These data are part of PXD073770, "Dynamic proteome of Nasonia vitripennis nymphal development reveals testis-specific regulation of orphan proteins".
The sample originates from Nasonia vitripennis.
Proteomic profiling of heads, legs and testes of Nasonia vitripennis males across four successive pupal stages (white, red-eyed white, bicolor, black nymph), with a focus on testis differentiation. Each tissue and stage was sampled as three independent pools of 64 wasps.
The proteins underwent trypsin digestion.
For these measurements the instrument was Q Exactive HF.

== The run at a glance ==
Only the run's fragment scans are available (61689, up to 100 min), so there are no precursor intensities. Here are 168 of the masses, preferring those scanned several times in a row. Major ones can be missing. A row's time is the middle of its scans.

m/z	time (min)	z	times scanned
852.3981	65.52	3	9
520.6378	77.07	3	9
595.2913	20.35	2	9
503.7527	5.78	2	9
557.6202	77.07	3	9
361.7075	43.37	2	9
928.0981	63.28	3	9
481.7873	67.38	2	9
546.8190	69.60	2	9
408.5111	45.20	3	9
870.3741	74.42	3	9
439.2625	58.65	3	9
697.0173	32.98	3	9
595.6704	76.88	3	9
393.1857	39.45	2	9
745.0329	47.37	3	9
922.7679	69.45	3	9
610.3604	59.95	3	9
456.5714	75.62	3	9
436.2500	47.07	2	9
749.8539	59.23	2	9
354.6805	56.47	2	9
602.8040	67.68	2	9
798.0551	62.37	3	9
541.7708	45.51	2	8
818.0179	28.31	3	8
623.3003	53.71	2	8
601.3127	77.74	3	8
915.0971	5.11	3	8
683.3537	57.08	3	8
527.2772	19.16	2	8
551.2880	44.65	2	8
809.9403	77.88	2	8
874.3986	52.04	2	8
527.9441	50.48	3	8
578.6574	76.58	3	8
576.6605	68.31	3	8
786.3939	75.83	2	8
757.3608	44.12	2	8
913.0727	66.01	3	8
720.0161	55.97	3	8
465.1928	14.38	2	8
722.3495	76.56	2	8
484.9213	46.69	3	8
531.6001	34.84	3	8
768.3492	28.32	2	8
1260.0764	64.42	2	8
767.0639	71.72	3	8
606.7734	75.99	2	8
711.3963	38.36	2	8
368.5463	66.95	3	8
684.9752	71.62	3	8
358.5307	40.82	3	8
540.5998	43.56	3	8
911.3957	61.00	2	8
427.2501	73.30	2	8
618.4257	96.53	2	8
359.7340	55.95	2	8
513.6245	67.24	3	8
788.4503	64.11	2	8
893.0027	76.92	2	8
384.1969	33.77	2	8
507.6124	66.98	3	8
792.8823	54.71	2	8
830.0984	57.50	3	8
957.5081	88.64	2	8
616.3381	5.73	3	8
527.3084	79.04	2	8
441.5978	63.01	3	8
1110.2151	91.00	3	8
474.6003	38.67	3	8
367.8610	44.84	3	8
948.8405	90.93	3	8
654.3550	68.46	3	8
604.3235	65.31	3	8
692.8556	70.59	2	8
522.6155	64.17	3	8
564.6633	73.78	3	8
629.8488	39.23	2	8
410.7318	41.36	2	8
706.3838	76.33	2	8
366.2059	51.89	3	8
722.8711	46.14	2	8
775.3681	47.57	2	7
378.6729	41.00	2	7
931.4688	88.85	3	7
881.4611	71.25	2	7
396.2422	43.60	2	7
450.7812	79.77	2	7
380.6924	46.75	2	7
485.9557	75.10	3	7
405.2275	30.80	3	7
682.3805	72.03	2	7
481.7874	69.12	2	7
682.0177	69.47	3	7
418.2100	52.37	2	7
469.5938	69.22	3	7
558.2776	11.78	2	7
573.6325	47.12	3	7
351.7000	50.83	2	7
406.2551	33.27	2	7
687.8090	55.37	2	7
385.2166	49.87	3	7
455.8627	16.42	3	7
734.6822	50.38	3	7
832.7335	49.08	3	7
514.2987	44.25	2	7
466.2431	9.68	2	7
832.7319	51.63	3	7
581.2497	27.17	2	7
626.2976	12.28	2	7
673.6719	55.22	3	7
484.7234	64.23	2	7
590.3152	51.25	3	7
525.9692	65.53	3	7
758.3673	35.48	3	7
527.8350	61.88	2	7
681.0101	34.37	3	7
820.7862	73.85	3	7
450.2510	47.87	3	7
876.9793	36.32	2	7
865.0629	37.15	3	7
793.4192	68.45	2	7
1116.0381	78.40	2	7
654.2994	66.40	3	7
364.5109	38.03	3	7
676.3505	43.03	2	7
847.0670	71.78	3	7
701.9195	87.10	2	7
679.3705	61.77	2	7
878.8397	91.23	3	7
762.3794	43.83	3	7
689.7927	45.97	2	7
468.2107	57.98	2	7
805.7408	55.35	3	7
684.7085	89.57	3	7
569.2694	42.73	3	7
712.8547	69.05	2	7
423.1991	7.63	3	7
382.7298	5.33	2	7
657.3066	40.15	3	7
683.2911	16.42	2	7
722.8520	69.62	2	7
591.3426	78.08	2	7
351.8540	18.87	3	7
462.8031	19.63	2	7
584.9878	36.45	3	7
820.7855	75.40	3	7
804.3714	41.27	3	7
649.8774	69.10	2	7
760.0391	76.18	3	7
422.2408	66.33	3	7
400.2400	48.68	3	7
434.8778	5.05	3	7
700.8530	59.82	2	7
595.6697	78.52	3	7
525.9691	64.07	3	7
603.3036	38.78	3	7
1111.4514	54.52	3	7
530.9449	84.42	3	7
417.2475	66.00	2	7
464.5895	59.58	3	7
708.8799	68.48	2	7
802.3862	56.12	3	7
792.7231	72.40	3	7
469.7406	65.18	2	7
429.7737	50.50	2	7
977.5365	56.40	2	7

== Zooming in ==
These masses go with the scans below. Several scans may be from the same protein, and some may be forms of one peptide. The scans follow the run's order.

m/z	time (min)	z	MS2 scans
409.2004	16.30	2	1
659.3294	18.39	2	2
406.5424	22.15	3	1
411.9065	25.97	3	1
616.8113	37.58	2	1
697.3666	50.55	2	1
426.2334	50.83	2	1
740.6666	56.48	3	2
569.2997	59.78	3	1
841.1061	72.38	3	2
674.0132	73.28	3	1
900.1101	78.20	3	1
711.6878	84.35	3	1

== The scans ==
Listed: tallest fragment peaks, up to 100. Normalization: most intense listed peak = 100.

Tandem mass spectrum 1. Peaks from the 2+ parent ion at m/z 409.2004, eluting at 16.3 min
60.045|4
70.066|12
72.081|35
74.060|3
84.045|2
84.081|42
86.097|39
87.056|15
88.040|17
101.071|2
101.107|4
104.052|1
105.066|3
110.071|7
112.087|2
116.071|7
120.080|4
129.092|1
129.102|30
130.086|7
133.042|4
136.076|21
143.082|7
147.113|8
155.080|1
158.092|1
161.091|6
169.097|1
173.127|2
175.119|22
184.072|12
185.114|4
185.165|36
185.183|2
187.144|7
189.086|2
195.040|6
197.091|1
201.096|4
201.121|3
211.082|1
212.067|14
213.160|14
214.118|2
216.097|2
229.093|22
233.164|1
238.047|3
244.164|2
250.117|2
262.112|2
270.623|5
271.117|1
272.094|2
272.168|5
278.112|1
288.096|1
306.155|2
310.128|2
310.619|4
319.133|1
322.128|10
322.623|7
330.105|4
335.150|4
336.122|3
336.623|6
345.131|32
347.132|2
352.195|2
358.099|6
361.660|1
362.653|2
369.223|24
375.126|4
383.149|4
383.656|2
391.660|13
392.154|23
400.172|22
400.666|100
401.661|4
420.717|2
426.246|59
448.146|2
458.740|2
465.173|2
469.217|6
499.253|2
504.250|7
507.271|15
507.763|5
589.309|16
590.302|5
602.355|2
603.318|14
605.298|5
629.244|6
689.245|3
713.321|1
Peptide: NNYGPPR
Reliability: secure
Also possible: none
What each peak is:
* 426.246 = y4
* 369.223 = y3
* 392.154 = b3
* 229.093 = b2
* 175.119 = y1
* 136.076 = Y immonium
* 589.309 = y5
* 87.056 = a1
* 212.067 = b2-NH3
* 70.066 = P immonium
* 272.168 = y2
* 375.126 = b3-NH3
* 201.096 = a2
* 352.195 = y3-NH3
* 112.087 = R-NH3 immonium
* 158.092 = y1-NH3
* 211.082 = b2-H2O

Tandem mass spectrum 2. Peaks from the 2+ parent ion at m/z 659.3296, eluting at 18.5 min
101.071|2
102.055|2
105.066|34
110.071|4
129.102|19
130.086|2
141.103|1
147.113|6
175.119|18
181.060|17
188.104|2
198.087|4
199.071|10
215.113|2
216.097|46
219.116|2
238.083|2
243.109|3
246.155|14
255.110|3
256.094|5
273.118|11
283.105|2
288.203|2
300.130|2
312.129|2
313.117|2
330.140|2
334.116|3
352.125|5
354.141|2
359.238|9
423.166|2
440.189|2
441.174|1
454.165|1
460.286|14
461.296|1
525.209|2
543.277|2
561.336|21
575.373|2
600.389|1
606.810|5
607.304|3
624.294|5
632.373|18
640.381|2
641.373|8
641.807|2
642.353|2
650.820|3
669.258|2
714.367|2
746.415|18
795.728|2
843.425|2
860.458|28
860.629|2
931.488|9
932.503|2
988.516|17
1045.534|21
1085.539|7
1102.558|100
Peptide: SQGGGANNATTLAR
Reliability: secure
Also possible: none
What each peak is:
* 1102.558 = y12
* 216.097 = b2
* 860.458 = y8
* 561.336 = y5
* 1045.534 = y11
* 632.373 = y6
* 746.415 = y7
* 175.119 = y1
* 988.516 = y10
* 246.155 = y2
* 460.286 = y4
* 273.118 = b3
* 199.071 = b2-NH3
* 931.488 = y9
* 359.238 = y3
* 1085.539 = y12-NH3
* 606.810 = y13-H2O(2+)
* 256.094 = b3-NH3
* 198.087 = b2-H2O
* 650.820 = p-NH3(2+)
* 243.109 = int(QGG)
* 607.304 = y13-NH3(2+)
* 255.110 = b3-H2O
* 843.425 = y8-NH3
* 330.140 = b4
* 188.104 = a2
* 300.130 = int(ANN)
* 101.071 = Q immonium
* 313.117 = b4-NH3
* 312.129 = b4-H2O
* 440.189 = b6-H2O
* 669.258 = b8-NH3
* 441.174 = b6-NH3

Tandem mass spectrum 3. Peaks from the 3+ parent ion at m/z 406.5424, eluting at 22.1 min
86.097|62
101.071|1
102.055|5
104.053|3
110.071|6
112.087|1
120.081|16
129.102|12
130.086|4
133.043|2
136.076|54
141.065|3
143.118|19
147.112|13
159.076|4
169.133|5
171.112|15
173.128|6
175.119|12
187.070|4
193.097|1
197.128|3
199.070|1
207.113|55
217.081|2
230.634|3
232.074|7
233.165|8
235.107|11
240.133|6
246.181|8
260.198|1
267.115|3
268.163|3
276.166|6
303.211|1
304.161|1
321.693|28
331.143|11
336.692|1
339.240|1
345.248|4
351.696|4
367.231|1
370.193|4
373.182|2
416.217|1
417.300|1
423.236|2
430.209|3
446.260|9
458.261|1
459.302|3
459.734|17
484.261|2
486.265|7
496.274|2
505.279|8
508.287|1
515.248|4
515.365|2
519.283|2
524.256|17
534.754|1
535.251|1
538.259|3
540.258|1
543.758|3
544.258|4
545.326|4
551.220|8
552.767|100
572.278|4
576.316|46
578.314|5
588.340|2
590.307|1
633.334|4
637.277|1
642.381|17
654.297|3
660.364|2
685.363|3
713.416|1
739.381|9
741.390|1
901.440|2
Peptide: LGESEIERER
Reliability: secure
Also possible: none
What each peak is:
* 552.767 = y9(2+)
* 86.097 = L/I immonium
* 143.118 = a2
* 459.734 = y7(2+)
* 524.256 = y8(2+)
* 171.112 = b2
* 175.119 = y1
* 102.055 = E immonium
* 351.696 = y5(2+)
* 572.278 = y4-NH3
* 515.248 = y8-H2O(2+)
* 544.258 = y9-NH3(2+)
* 543.758 = y9-H2O(2+)
* 685.363 = y5-NH3
* 230.634 = y3(2+)
* 901.440 = y7-NH3
* 112.087 = R-NH3 immonium
* 416.217 = y6(2+)
* 304.161 = y2
Likely also present: VAPVAVEK, charge 2, m/z 406.75; its peaks: y1 147.112, b3 268.163, b4 367.231, y4 446.260, y5 545.326, y6 642.381, y7 713.416

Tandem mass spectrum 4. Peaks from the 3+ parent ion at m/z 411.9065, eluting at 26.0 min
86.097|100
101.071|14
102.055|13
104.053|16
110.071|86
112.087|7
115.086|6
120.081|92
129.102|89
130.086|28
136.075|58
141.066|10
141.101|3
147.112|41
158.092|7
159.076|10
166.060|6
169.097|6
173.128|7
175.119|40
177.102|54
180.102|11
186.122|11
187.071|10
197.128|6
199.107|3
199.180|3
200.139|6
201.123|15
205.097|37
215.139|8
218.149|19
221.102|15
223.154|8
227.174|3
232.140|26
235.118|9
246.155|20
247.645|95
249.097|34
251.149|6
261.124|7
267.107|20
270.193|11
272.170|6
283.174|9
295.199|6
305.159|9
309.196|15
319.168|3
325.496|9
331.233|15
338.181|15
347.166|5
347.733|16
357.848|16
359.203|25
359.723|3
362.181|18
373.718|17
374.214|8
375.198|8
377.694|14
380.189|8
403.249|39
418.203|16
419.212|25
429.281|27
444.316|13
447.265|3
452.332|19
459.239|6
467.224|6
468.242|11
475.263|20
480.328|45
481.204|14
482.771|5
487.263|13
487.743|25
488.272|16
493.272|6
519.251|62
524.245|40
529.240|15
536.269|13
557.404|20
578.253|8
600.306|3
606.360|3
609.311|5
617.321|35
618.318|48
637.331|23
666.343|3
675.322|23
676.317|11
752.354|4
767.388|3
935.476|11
Peptide: RIPLHEIEAR
Reliability: secure
Also possible: none
What each peak is:
* 86.097 = L/I immonium
* 110.071 = H immonium
* 480.328 = b4
* 175.119 = y1
* 617.321 = y5
* 246.155 = y2
* 452.332 = a4
* 362.181 = int(LHE-H2O)
* 373.718 = b6(2+)
* 309.196 = b5(2+)
* 377.694 = y6(2+)
* 102.055 = E immonium
* 270.193 = b2
* 375.198 = y3
* 380.189 = int(LHE)
* 112.087 = R-NH3 immonium
* 158.092 = y1-NH3
* 493.272 = int(LHEI)
* 600.306 = y5-NH3

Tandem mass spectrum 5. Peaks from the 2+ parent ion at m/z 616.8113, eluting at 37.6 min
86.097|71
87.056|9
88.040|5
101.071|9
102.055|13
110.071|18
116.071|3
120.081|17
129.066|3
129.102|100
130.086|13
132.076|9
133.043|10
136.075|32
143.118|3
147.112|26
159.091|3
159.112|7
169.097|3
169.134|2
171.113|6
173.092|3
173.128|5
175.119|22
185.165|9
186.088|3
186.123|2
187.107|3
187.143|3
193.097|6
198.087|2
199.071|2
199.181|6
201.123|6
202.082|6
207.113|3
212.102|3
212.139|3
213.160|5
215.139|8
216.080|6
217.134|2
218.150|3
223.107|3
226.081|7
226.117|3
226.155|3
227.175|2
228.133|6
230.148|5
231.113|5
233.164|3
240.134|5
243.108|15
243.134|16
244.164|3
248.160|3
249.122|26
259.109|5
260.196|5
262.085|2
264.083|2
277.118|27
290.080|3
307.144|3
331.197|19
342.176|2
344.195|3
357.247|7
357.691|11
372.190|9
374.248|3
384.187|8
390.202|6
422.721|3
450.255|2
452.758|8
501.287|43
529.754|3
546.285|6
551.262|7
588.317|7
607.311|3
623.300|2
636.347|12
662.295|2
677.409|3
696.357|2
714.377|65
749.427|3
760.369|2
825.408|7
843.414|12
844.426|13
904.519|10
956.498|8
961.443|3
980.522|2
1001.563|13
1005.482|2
Peptide: EFLEPASQPSK
Reliability: secure
Also possible: none
What each peak is:
* 129.102 = y1-H2O
* 86.097 = L/I immonium
* 714.377 = y7
* 277.118 = b2
* 249.122 = a2
* 147.112 = y1
* 331.197 = y3
* 120.081 = F immonium
* 130.086 = y1-NH3
* 102.055 = a1
* 843.414 = y8
* 357.691 = y7(2+)
* 101.071 = Q immonium
* 372.190 = b3-H2O
* 956.498 = y9
* 384.187 = int(PASQ)
* 825.408 = y8-H2O
* 390.202 = b3
* 546.285 = y5
* 259.109 = b2-H2O

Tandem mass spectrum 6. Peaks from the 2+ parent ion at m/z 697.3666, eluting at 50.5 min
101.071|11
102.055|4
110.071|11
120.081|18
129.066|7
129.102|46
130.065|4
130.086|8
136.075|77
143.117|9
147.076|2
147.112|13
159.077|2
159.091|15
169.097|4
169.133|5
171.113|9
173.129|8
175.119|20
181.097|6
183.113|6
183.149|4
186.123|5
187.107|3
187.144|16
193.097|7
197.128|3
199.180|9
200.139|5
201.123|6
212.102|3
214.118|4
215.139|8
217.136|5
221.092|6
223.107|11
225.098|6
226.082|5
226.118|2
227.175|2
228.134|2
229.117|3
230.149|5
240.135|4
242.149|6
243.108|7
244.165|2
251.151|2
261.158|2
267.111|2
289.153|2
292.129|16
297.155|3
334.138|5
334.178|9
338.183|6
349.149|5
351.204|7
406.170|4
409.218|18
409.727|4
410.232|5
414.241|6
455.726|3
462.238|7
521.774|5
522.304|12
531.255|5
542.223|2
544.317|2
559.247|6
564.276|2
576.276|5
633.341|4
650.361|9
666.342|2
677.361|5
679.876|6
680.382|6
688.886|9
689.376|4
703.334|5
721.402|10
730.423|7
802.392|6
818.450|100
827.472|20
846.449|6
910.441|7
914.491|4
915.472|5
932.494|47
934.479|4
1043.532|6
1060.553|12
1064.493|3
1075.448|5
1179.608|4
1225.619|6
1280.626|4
Peptide: LGYQNPAQIAYR
Reliability: secure
Also possible: none
What each peak is:
* 818.450 = y7
* 136.075 = Y immonium
* 932.494 = y8
* 175.119 = y1
* 409.218 = y3
* 292.129 = int(YQ)
* 1060.553 = y9
* 522.304 = y4
* 101.071 = Q immonium
* 721.402 = y6
* 143.117 = a2
* 334.178 = b3
* 650.361 = y5
* 171.113 = b2
* 193.097 = int(GY-CO)
* 243.108 = int(QN)
* 462.238 = b4
* 221.092 = int(GY)
* 559.247 = b5-NH3
* 1043.532 = y9-NH3
* 338.183 = y2
* 242.149 = int(QI)
* 349.149 = int(GYQ)
* 576.276 = b5
* 915.472 = y8-NH3
* 409.727 = y7(2+)
* 633.341 = y5-NH3
* 406.170 = int(YQN)
* 169.097 = int(PA)
* 1280.626 = y11
* 212.102 = int(NP)
* 297.155 = int(PAQ)

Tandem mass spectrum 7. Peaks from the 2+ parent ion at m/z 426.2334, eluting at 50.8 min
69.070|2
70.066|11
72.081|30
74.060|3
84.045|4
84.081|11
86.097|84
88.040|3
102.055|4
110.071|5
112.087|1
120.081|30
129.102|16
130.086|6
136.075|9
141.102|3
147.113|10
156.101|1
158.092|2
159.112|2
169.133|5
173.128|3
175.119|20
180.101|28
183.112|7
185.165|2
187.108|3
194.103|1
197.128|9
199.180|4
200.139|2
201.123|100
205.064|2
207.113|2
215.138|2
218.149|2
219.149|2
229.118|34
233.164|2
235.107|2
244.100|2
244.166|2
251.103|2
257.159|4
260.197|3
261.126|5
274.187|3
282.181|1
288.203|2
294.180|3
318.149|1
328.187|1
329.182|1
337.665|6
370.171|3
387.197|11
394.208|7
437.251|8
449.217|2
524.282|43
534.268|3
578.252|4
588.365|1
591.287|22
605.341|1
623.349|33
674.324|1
Peptide: DLVSYVR
Reliability: secure
Also possible: none
What each peak is:
* 201.123 = a2
* 86.097 = L/I immonium
* 524.282 = y4
* 229.118 = b2
* 623.349 = y5
* 72.081 = V immonium
* 175.119 = y1
* 136.075 = Y immonium
* 437.251 = y3
* 257.159 = y2-NH3
* 88.040 = a1
* 187.108 = int(VS)
* 274.187 = y2
* 158.092 = y1-NH3
* 251.103 = int(SY)
* 159.112 = int(VS-CO)
* 328.187 = b3
* 112.087 = R-NH3 immonium
* 605.341 = y5-H2O
Likely also present: LM[Oxidation]GFPDR, charge 2, m/z 426.21; its peaks: b2 261.126, b3 318.149, y3 387.197, y4 534.268, y5 591.287

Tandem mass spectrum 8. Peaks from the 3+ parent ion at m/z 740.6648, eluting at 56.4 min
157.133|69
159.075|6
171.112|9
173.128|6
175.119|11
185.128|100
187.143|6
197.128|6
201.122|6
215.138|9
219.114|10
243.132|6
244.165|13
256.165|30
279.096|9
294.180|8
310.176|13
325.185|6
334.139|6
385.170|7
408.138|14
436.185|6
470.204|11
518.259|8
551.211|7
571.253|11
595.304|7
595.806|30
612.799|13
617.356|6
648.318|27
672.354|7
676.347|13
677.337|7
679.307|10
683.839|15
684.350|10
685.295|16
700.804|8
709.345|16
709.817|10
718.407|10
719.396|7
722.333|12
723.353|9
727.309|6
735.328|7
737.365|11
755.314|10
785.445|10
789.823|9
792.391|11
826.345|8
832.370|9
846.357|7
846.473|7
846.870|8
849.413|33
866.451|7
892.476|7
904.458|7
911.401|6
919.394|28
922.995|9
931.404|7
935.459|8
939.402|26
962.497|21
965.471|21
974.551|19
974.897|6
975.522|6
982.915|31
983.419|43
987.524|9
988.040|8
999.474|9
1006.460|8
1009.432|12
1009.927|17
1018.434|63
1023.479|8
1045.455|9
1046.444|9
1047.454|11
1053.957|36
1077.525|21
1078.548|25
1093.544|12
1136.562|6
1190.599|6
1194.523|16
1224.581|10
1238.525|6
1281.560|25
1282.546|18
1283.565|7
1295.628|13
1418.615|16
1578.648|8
Peptide: IAASGELC[Carbamidomethyl]HSFQSFNTC[Carbamidomethyl]YK
Reliability: secure
Also possible: none
What each peak is:
* 185.128 = b2
* 157.133 = a2
* 1018.434 = y17(2+)
* 983.419 = y16(2+)+i
* 1053.957 = y18(2+)
* 982.915 = y16(2+)
* 256.165 = b3
* 919.394 = y7
* 939.402 = y15(2+)
* 1281.560 = y10
* 1009.927 = y17-NH3(2+)
* 1418.615 = y11
* 1194.523 = y9
* 685.295 = y5
* 310.176 = y2
* 1009.432 = y17-H2O(2+)
* 1047.454 = y8
* 470.204 = y3
* 571.253 = y4
* 709.817 = y11(2+)
* 832.370 = y6
* 789.823 = y12(2+)
* 215.138 = int(EL-CO)
* 1045.455 = y18-NH3(2+)
* 1578.648 = y12
* 700.804 = y11-H2O(2+)
* 846.357 = y13(2+)
* 1283.565 = b12-H2O
* 159.075 = int(AS)
* 325.185 = b4-H2O
* 243.132 = int(EL)

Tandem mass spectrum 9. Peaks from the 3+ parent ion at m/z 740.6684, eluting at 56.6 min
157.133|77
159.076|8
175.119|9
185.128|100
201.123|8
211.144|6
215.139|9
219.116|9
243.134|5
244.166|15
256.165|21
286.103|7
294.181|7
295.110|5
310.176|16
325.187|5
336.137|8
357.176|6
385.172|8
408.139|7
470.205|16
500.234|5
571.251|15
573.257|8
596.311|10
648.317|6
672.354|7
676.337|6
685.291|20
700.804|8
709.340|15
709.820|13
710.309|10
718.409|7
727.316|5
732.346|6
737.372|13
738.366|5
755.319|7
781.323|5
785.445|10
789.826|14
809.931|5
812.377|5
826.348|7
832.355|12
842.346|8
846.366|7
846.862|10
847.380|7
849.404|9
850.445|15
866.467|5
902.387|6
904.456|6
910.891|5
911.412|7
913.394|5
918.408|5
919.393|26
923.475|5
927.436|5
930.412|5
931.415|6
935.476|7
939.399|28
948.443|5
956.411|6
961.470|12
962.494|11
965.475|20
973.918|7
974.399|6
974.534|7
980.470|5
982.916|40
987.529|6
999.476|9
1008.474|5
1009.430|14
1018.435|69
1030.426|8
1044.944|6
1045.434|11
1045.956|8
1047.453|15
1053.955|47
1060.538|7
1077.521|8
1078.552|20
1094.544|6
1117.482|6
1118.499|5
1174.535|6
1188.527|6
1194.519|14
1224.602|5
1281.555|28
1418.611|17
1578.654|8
Same precursor as scan 8 and at about the same time. Shared peaks include scan 8's y11, y12, y12(2+), y13(2+), y15(2+), y16(2+), y17(2+) and y18(2+).
Peptide: IAASGELC[Carbamidomethyl]HSFQSFNTC[Carbamidomethyl]YK
Reliability: secure
Also possible: none
What each peak is:
* 185.128 = b2
* 157.133 = a2
* 1018.435 = y17(2+)
* 1053.955 = y18(2+)
* 982.916 = y16(2+)
* 939.399 = y15(2+)
* 1281.555 = y10
* 919.393 = y7
* 256.165 = b3
* 685.291 = y5
* 1418.611 = y11
* 310.176 = y2
* 470.205 = y3
* 1047.453 = y8
* 571.251 = y4
* 789.826 = y12(2+)
* 1194.519 = y9
* 1009.430 = y17-H2O(2+)
* 832.355 = y6
* 1045.434 = y18-NH3(2+)
* 846.862 = y13(2+)+i
* 215.139 = int(EL-CO)
* 1030.426 = y8-NH3
* 700.804 = y11-H2O(2+)
* 1578.654 = y12
* 159.076 = int(AS)
* 846.366 = y13(2+)
* 973.918 = y16-H2O(2+)
* 974.399 = y16-NH3(2+)
* 1044.944 = y18-H2O(2+)
* 325.187 = b4-H2O
* 910.891 = y14(2+)
* 243.134 = int(EL)

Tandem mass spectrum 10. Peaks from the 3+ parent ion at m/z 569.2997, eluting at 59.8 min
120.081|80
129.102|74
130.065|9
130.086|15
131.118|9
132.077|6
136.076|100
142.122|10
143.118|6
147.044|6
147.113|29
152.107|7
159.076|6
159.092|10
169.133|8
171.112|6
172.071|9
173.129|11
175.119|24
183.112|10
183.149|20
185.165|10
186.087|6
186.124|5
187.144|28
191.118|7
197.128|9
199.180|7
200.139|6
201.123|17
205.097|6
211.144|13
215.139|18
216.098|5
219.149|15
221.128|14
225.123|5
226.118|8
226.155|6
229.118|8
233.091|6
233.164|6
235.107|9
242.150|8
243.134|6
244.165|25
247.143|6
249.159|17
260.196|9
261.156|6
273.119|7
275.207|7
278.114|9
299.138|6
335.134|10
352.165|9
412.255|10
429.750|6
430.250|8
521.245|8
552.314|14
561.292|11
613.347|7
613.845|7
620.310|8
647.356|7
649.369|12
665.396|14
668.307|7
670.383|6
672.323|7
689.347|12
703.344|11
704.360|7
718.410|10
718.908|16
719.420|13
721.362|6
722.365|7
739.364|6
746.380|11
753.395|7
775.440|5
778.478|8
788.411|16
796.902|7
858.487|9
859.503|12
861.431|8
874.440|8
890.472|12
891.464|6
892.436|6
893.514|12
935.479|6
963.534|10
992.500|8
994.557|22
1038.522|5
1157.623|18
Peptide: LTGNYYTDILNYKK
Reliability: secure
Also possible: none
What each peak is:
* 136.076 = Y immonium
* 129.102 = y1-H2O
* 147.113 = y1
* 187.144 = a2
* 244.165 = a3
* 994.557 = y8
* 1157.623 = y9
* 215.139 = b2
* 130.086 = y1-NH3
* 665.396 = y5
* 552.314 = y4
* 893.514 = y7
* 746.380 = y12(2+)
* 335.134 = int(GNY)
* 197.128 = b2-H2O
* 778.478 = y6
* 273.119 = int(TGN)
* 796.902 = y13(2+)
* 275.207 = y2

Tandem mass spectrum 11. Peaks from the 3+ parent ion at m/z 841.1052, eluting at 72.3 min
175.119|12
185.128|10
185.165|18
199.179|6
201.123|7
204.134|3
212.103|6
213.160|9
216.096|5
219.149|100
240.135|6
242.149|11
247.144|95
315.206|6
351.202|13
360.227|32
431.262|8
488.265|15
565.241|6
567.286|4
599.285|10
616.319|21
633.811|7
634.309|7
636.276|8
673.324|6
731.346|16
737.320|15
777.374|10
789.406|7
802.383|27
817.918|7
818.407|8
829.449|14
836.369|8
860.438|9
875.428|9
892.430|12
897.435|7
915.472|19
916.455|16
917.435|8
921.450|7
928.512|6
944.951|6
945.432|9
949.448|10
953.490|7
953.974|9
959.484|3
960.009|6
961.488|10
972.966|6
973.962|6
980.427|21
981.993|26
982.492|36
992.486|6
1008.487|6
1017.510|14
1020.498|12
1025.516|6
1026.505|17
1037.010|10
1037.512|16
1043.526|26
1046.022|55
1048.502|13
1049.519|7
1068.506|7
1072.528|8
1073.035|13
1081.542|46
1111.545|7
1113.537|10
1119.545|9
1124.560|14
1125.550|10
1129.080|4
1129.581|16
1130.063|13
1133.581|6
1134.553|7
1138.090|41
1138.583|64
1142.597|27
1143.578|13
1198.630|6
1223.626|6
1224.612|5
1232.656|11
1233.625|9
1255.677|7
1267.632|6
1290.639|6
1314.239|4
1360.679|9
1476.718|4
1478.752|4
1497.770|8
Peptide: FVLAGAGGVDHNQLVQLADQHFGK
Reliability: secure
Also possible: none
What each peak is:
* 219.149 = a2
* 247.144 = b2
* 1138.583 = b12
* 1046.022 = y20(2+)
* 1081.542 = y21(2+)
* 1138.090 = y22(2+)
* 982.492 = y18(2+)+i
* 360.227 = b3
* 802.383 = y7
* 1142.597 = y10
* 981.993 = y18(2+)
* 1043.526 = y9
* 616.319 = y5
* 915.472 = y8
* 185.165 = int(VL-CO)
* 1026.505 = y9-NH3
* 731.346 = y6
* 1037.512 = y20-NH3(2+)
* 1129.581 = y22-NH3(2+)
* 916.455 = y16-NH3(2+)
* 488.265 = y4
* 1017.510 = b20(2+)
* 351.202 = y3
* 1073.035 = y21-NH3(2+)
* 242.149 = int(QL)
* 1125.550 = y10-NH3
* 185.128 = int(LA)
* 1037.010 = y20-H2O(2+)
* 599.285 = y5-NH3
* 875.428 = y15(2+)
* 213.160 = int(VL)
* 1072.528 = y21-H2O(2+)
* 1497.770 = y13
* 431.262 = b4
* 1255.677 = y11
* 953.490 = b19(2+)
* 817.918 = y14(2+)
* 634.309 = b13(2+)+i
* 633.811 = b13(2+)
* 944.951 = y17-NH3(2+)
* 1025.516 = y9-H2O
* 1008.487 = y19-H2O(2+)
* 1129.080 = y22-H2O(2+)
* 1478.752 = b15
* 204.134 = y2

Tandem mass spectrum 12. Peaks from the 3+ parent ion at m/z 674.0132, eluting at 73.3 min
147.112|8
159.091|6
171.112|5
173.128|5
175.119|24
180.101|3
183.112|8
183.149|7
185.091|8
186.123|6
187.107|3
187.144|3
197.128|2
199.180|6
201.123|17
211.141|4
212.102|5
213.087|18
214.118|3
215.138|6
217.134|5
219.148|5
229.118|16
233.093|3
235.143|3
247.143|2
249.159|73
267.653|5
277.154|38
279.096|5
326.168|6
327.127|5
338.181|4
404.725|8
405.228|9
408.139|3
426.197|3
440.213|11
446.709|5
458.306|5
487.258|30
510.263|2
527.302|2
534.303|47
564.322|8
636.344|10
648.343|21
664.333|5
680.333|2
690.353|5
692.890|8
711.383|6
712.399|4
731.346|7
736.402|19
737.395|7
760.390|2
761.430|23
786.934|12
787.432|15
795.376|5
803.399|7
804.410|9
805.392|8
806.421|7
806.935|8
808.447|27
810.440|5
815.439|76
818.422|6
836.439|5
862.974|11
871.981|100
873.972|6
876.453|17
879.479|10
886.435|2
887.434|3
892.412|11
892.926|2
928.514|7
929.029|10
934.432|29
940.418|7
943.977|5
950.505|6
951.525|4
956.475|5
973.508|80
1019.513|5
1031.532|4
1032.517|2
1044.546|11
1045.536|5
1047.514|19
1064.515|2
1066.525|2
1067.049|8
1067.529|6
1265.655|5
Peptide: MKGPIYDEIPDLNPVYR
Reliability: secure
Also possible: none
What each peak is:
* 973.508 = y8
* 534.303 = y4
* 487.258 = y8(2+)
* 934.432 = b8
* 175.119 = y1
* 761.430 = y6
* 648.343 = y5
* 1047.514 = b9
* 876.453 = y7
* 440.213 = int(PDLN)
* 805.392 = b7
* 326.168 = int(IPD)
* 267.653 = y4(2+)
* 956.475 = y8-NH3
* 338.181 = y2
* 408.139 = int(YDE)
* 527.302 = b5

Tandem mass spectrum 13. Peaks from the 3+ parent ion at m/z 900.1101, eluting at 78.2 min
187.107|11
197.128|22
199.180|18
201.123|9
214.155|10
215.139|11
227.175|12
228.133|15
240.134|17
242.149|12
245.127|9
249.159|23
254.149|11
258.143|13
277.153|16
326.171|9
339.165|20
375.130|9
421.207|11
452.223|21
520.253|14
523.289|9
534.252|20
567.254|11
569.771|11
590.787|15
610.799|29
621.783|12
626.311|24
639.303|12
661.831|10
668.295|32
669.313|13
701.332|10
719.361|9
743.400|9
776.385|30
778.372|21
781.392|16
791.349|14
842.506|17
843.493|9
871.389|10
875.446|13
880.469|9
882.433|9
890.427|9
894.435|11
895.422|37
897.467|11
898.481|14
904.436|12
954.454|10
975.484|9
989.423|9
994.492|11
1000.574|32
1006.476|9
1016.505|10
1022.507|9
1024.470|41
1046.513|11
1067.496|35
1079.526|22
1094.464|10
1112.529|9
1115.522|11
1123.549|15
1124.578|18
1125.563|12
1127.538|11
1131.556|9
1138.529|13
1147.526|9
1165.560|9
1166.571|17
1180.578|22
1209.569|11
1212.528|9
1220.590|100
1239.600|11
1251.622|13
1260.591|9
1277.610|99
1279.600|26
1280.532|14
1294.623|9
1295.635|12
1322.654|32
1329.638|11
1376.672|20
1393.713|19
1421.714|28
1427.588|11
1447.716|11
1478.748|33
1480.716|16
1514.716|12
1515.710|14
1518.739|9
Peptide: YIYDRC[Carbamidomethyl]PVIAAVGPVENLTDYNR
Reliability: probable
Also possible: none
What each peak is:
* 1220.590 = y10
* 1277.610 = y11
* 1024.470 = y8
* 895.422 = y7
* 1067.496 = b8
* 1478.748 = b13
* 668.295 = y5
* 1322.654 = b11
* 610.799 = y10(2+)
* 1421.714 = b12
* 626.311 = b10(2+)
* 249.159 = a2
* 1180.578 = b9
* 197.128 = int(PV)
* 452.223 = y3
* 534.252 = b8(2+)
* 1376.672 = y12
* 781.392 = y6
* 277.153 = b2
* 590.787 = b9(2+)
* 1123.549 = y9
* 228.133 = int(NL)
* 1251.622 = b10
* 242.149 = int(AAV)
* 639.303 = y11(2+)
* 1447.716 = y13
* 567.254 = y4
* 254.149 = int(VGP)
* 994.492 = y18(2+)
* 894.435 = p-NH3(3+)
* 215.139 = int(LT)
* 661.831 = b11(2+)
* 871.389 = b6
* 1260.591 = y11-NH3
* 326.171 = int(PVE)
* 1518.739 = y14

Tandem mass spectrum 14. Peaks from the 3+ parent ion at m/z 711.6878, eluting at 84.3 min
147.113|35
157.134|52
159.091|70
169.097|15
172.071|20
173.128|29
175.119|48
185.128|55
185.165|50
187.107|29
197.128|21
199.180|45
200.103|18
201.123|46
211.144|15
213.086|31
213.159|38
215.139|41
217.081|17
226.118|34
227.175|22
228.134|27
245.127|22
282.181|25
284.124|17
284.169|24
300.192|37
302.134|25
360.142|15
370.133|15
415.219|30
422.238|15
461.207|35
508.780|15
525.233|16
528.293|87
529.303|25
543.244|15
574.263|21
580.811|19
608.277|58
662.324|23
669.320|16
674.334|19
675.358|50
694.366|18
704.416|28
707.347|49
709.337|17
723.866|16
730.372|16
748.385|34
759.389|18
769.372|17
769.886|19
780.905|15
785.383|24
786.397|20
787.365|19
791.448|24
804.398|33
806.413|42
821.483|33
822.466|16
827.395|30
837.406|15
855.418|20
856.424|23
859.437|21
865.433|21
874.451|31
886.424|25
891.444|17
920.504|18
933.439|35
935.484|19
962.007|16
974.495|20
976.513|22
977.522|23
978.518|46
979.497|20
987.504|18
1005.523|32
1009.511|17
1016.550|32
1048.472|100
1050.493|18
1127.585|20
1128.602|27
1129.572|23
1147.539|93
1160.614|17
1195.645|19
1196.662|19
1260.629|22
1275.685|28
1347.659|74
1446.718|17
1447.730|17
Peptide: GGGTDSVLVSIVDEEFPFHK
Reliability: secure
Also possible: none
What each peak is:
* 1048.472 = y8
* 1147.539 = y9
* 528.293 = y4
* 1347.659 = y11
* 675.358 = y5
* 300.192 = int(SVL)
* 933.439 = y7
* 147.113 = y1
* 804.398 = y6
* 415.219 = int(DSVL)
* 282.181 = int(SVL-H2O)
* 302.134 = int(DSV)
* 284.169 = y2
* 1260.629 = y10
* 172.071 = b3
* 786.397 = b9
* 855.418 = b10-H2O
* 674.334 = y11(2+)
* 787.365 = y6-NH3
* 1447.730 = y12+i
* 1446.718 = y12
* 284.124 = int(DSV-H2O)
* 669.320 = b8-H2O
* 723.866 = y12(2+)
* 370.133 = b5-H2O

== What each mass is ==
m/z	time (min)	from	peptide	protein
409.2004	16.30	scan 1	NNYGPPR	Mitochondrial-processing peptidase subunit beta (A0A7M6UG10)
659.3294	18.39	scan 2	SQGGGANNATTLAR	Mitochondrial-processing peptidase subunit beta (A0A7M6UG10)
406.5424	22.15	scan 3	LGESEIERER	Mitochondrial-processing peptidase subunit beta (A0A7M6UG10)
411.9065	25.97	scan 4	RIPLHEIEAR	Mitochondrial-processing peptidase subunit beta (A0A7M6UG10)
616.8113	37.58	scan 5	EFLEPASQPSK	mRNA decay factor PAT1 domain-containing protein (A0A7M7PUP9)
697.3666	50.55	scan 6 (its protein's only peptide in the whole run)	LGYQNPAQIAYR	Uncharacterized protein (A0A7M7LRY3) (rests on one peptide)
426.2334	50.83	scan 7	DLVSYVR	Mitochondrial-processing peptidase subunit beta (A0A7M6UG10)
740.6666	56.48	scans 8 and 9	IAASGELC[Carbamidomethyl]HSFQSFNTC[Carbamidomethyl]YK	Mitochondrial-processing peptidase subunit beta (A0A7M6UG10)
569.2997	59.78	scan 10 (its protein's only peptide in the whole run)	LTGNYYTDILNYKK	Peptidase M13 N-terminal domain-containing protein (A0A7M7HAB2) (rests on one peptide)
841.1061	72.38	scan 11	FVLAGAGGVDHNQLVQLADQHFGK	Mitochondrial-processing peptidase subunit beta (A0A7M6UG10)
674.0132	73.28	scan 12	MKGPIYDEIPDLNPVYR	Mitochondrial-processing peptidase subunit beta (A0A7M6UG10)
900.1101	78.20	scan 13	YIYDRC[Carbamidomethyl]PVIAAVGPVENLTDYNR	Mitochondrial-processing peptidase subunit beta (A0A7M6UG10)
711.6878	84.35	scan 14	GGGTDSVLVSIVDEEFPFHK	RNA helicase aquarius (A0A7M7ITH5)

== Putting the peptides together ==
- Scans 1, 2, 3, 4, 7, 8, 9, 11, 12 and 13: 9 peptides of Mitochondrial-processing peptidase subunit beta (100115333, A0A7M6UG10). These scans cover residues 153-162, 212-266, 314-346, 420-429 and 445-467 of its 477 residues.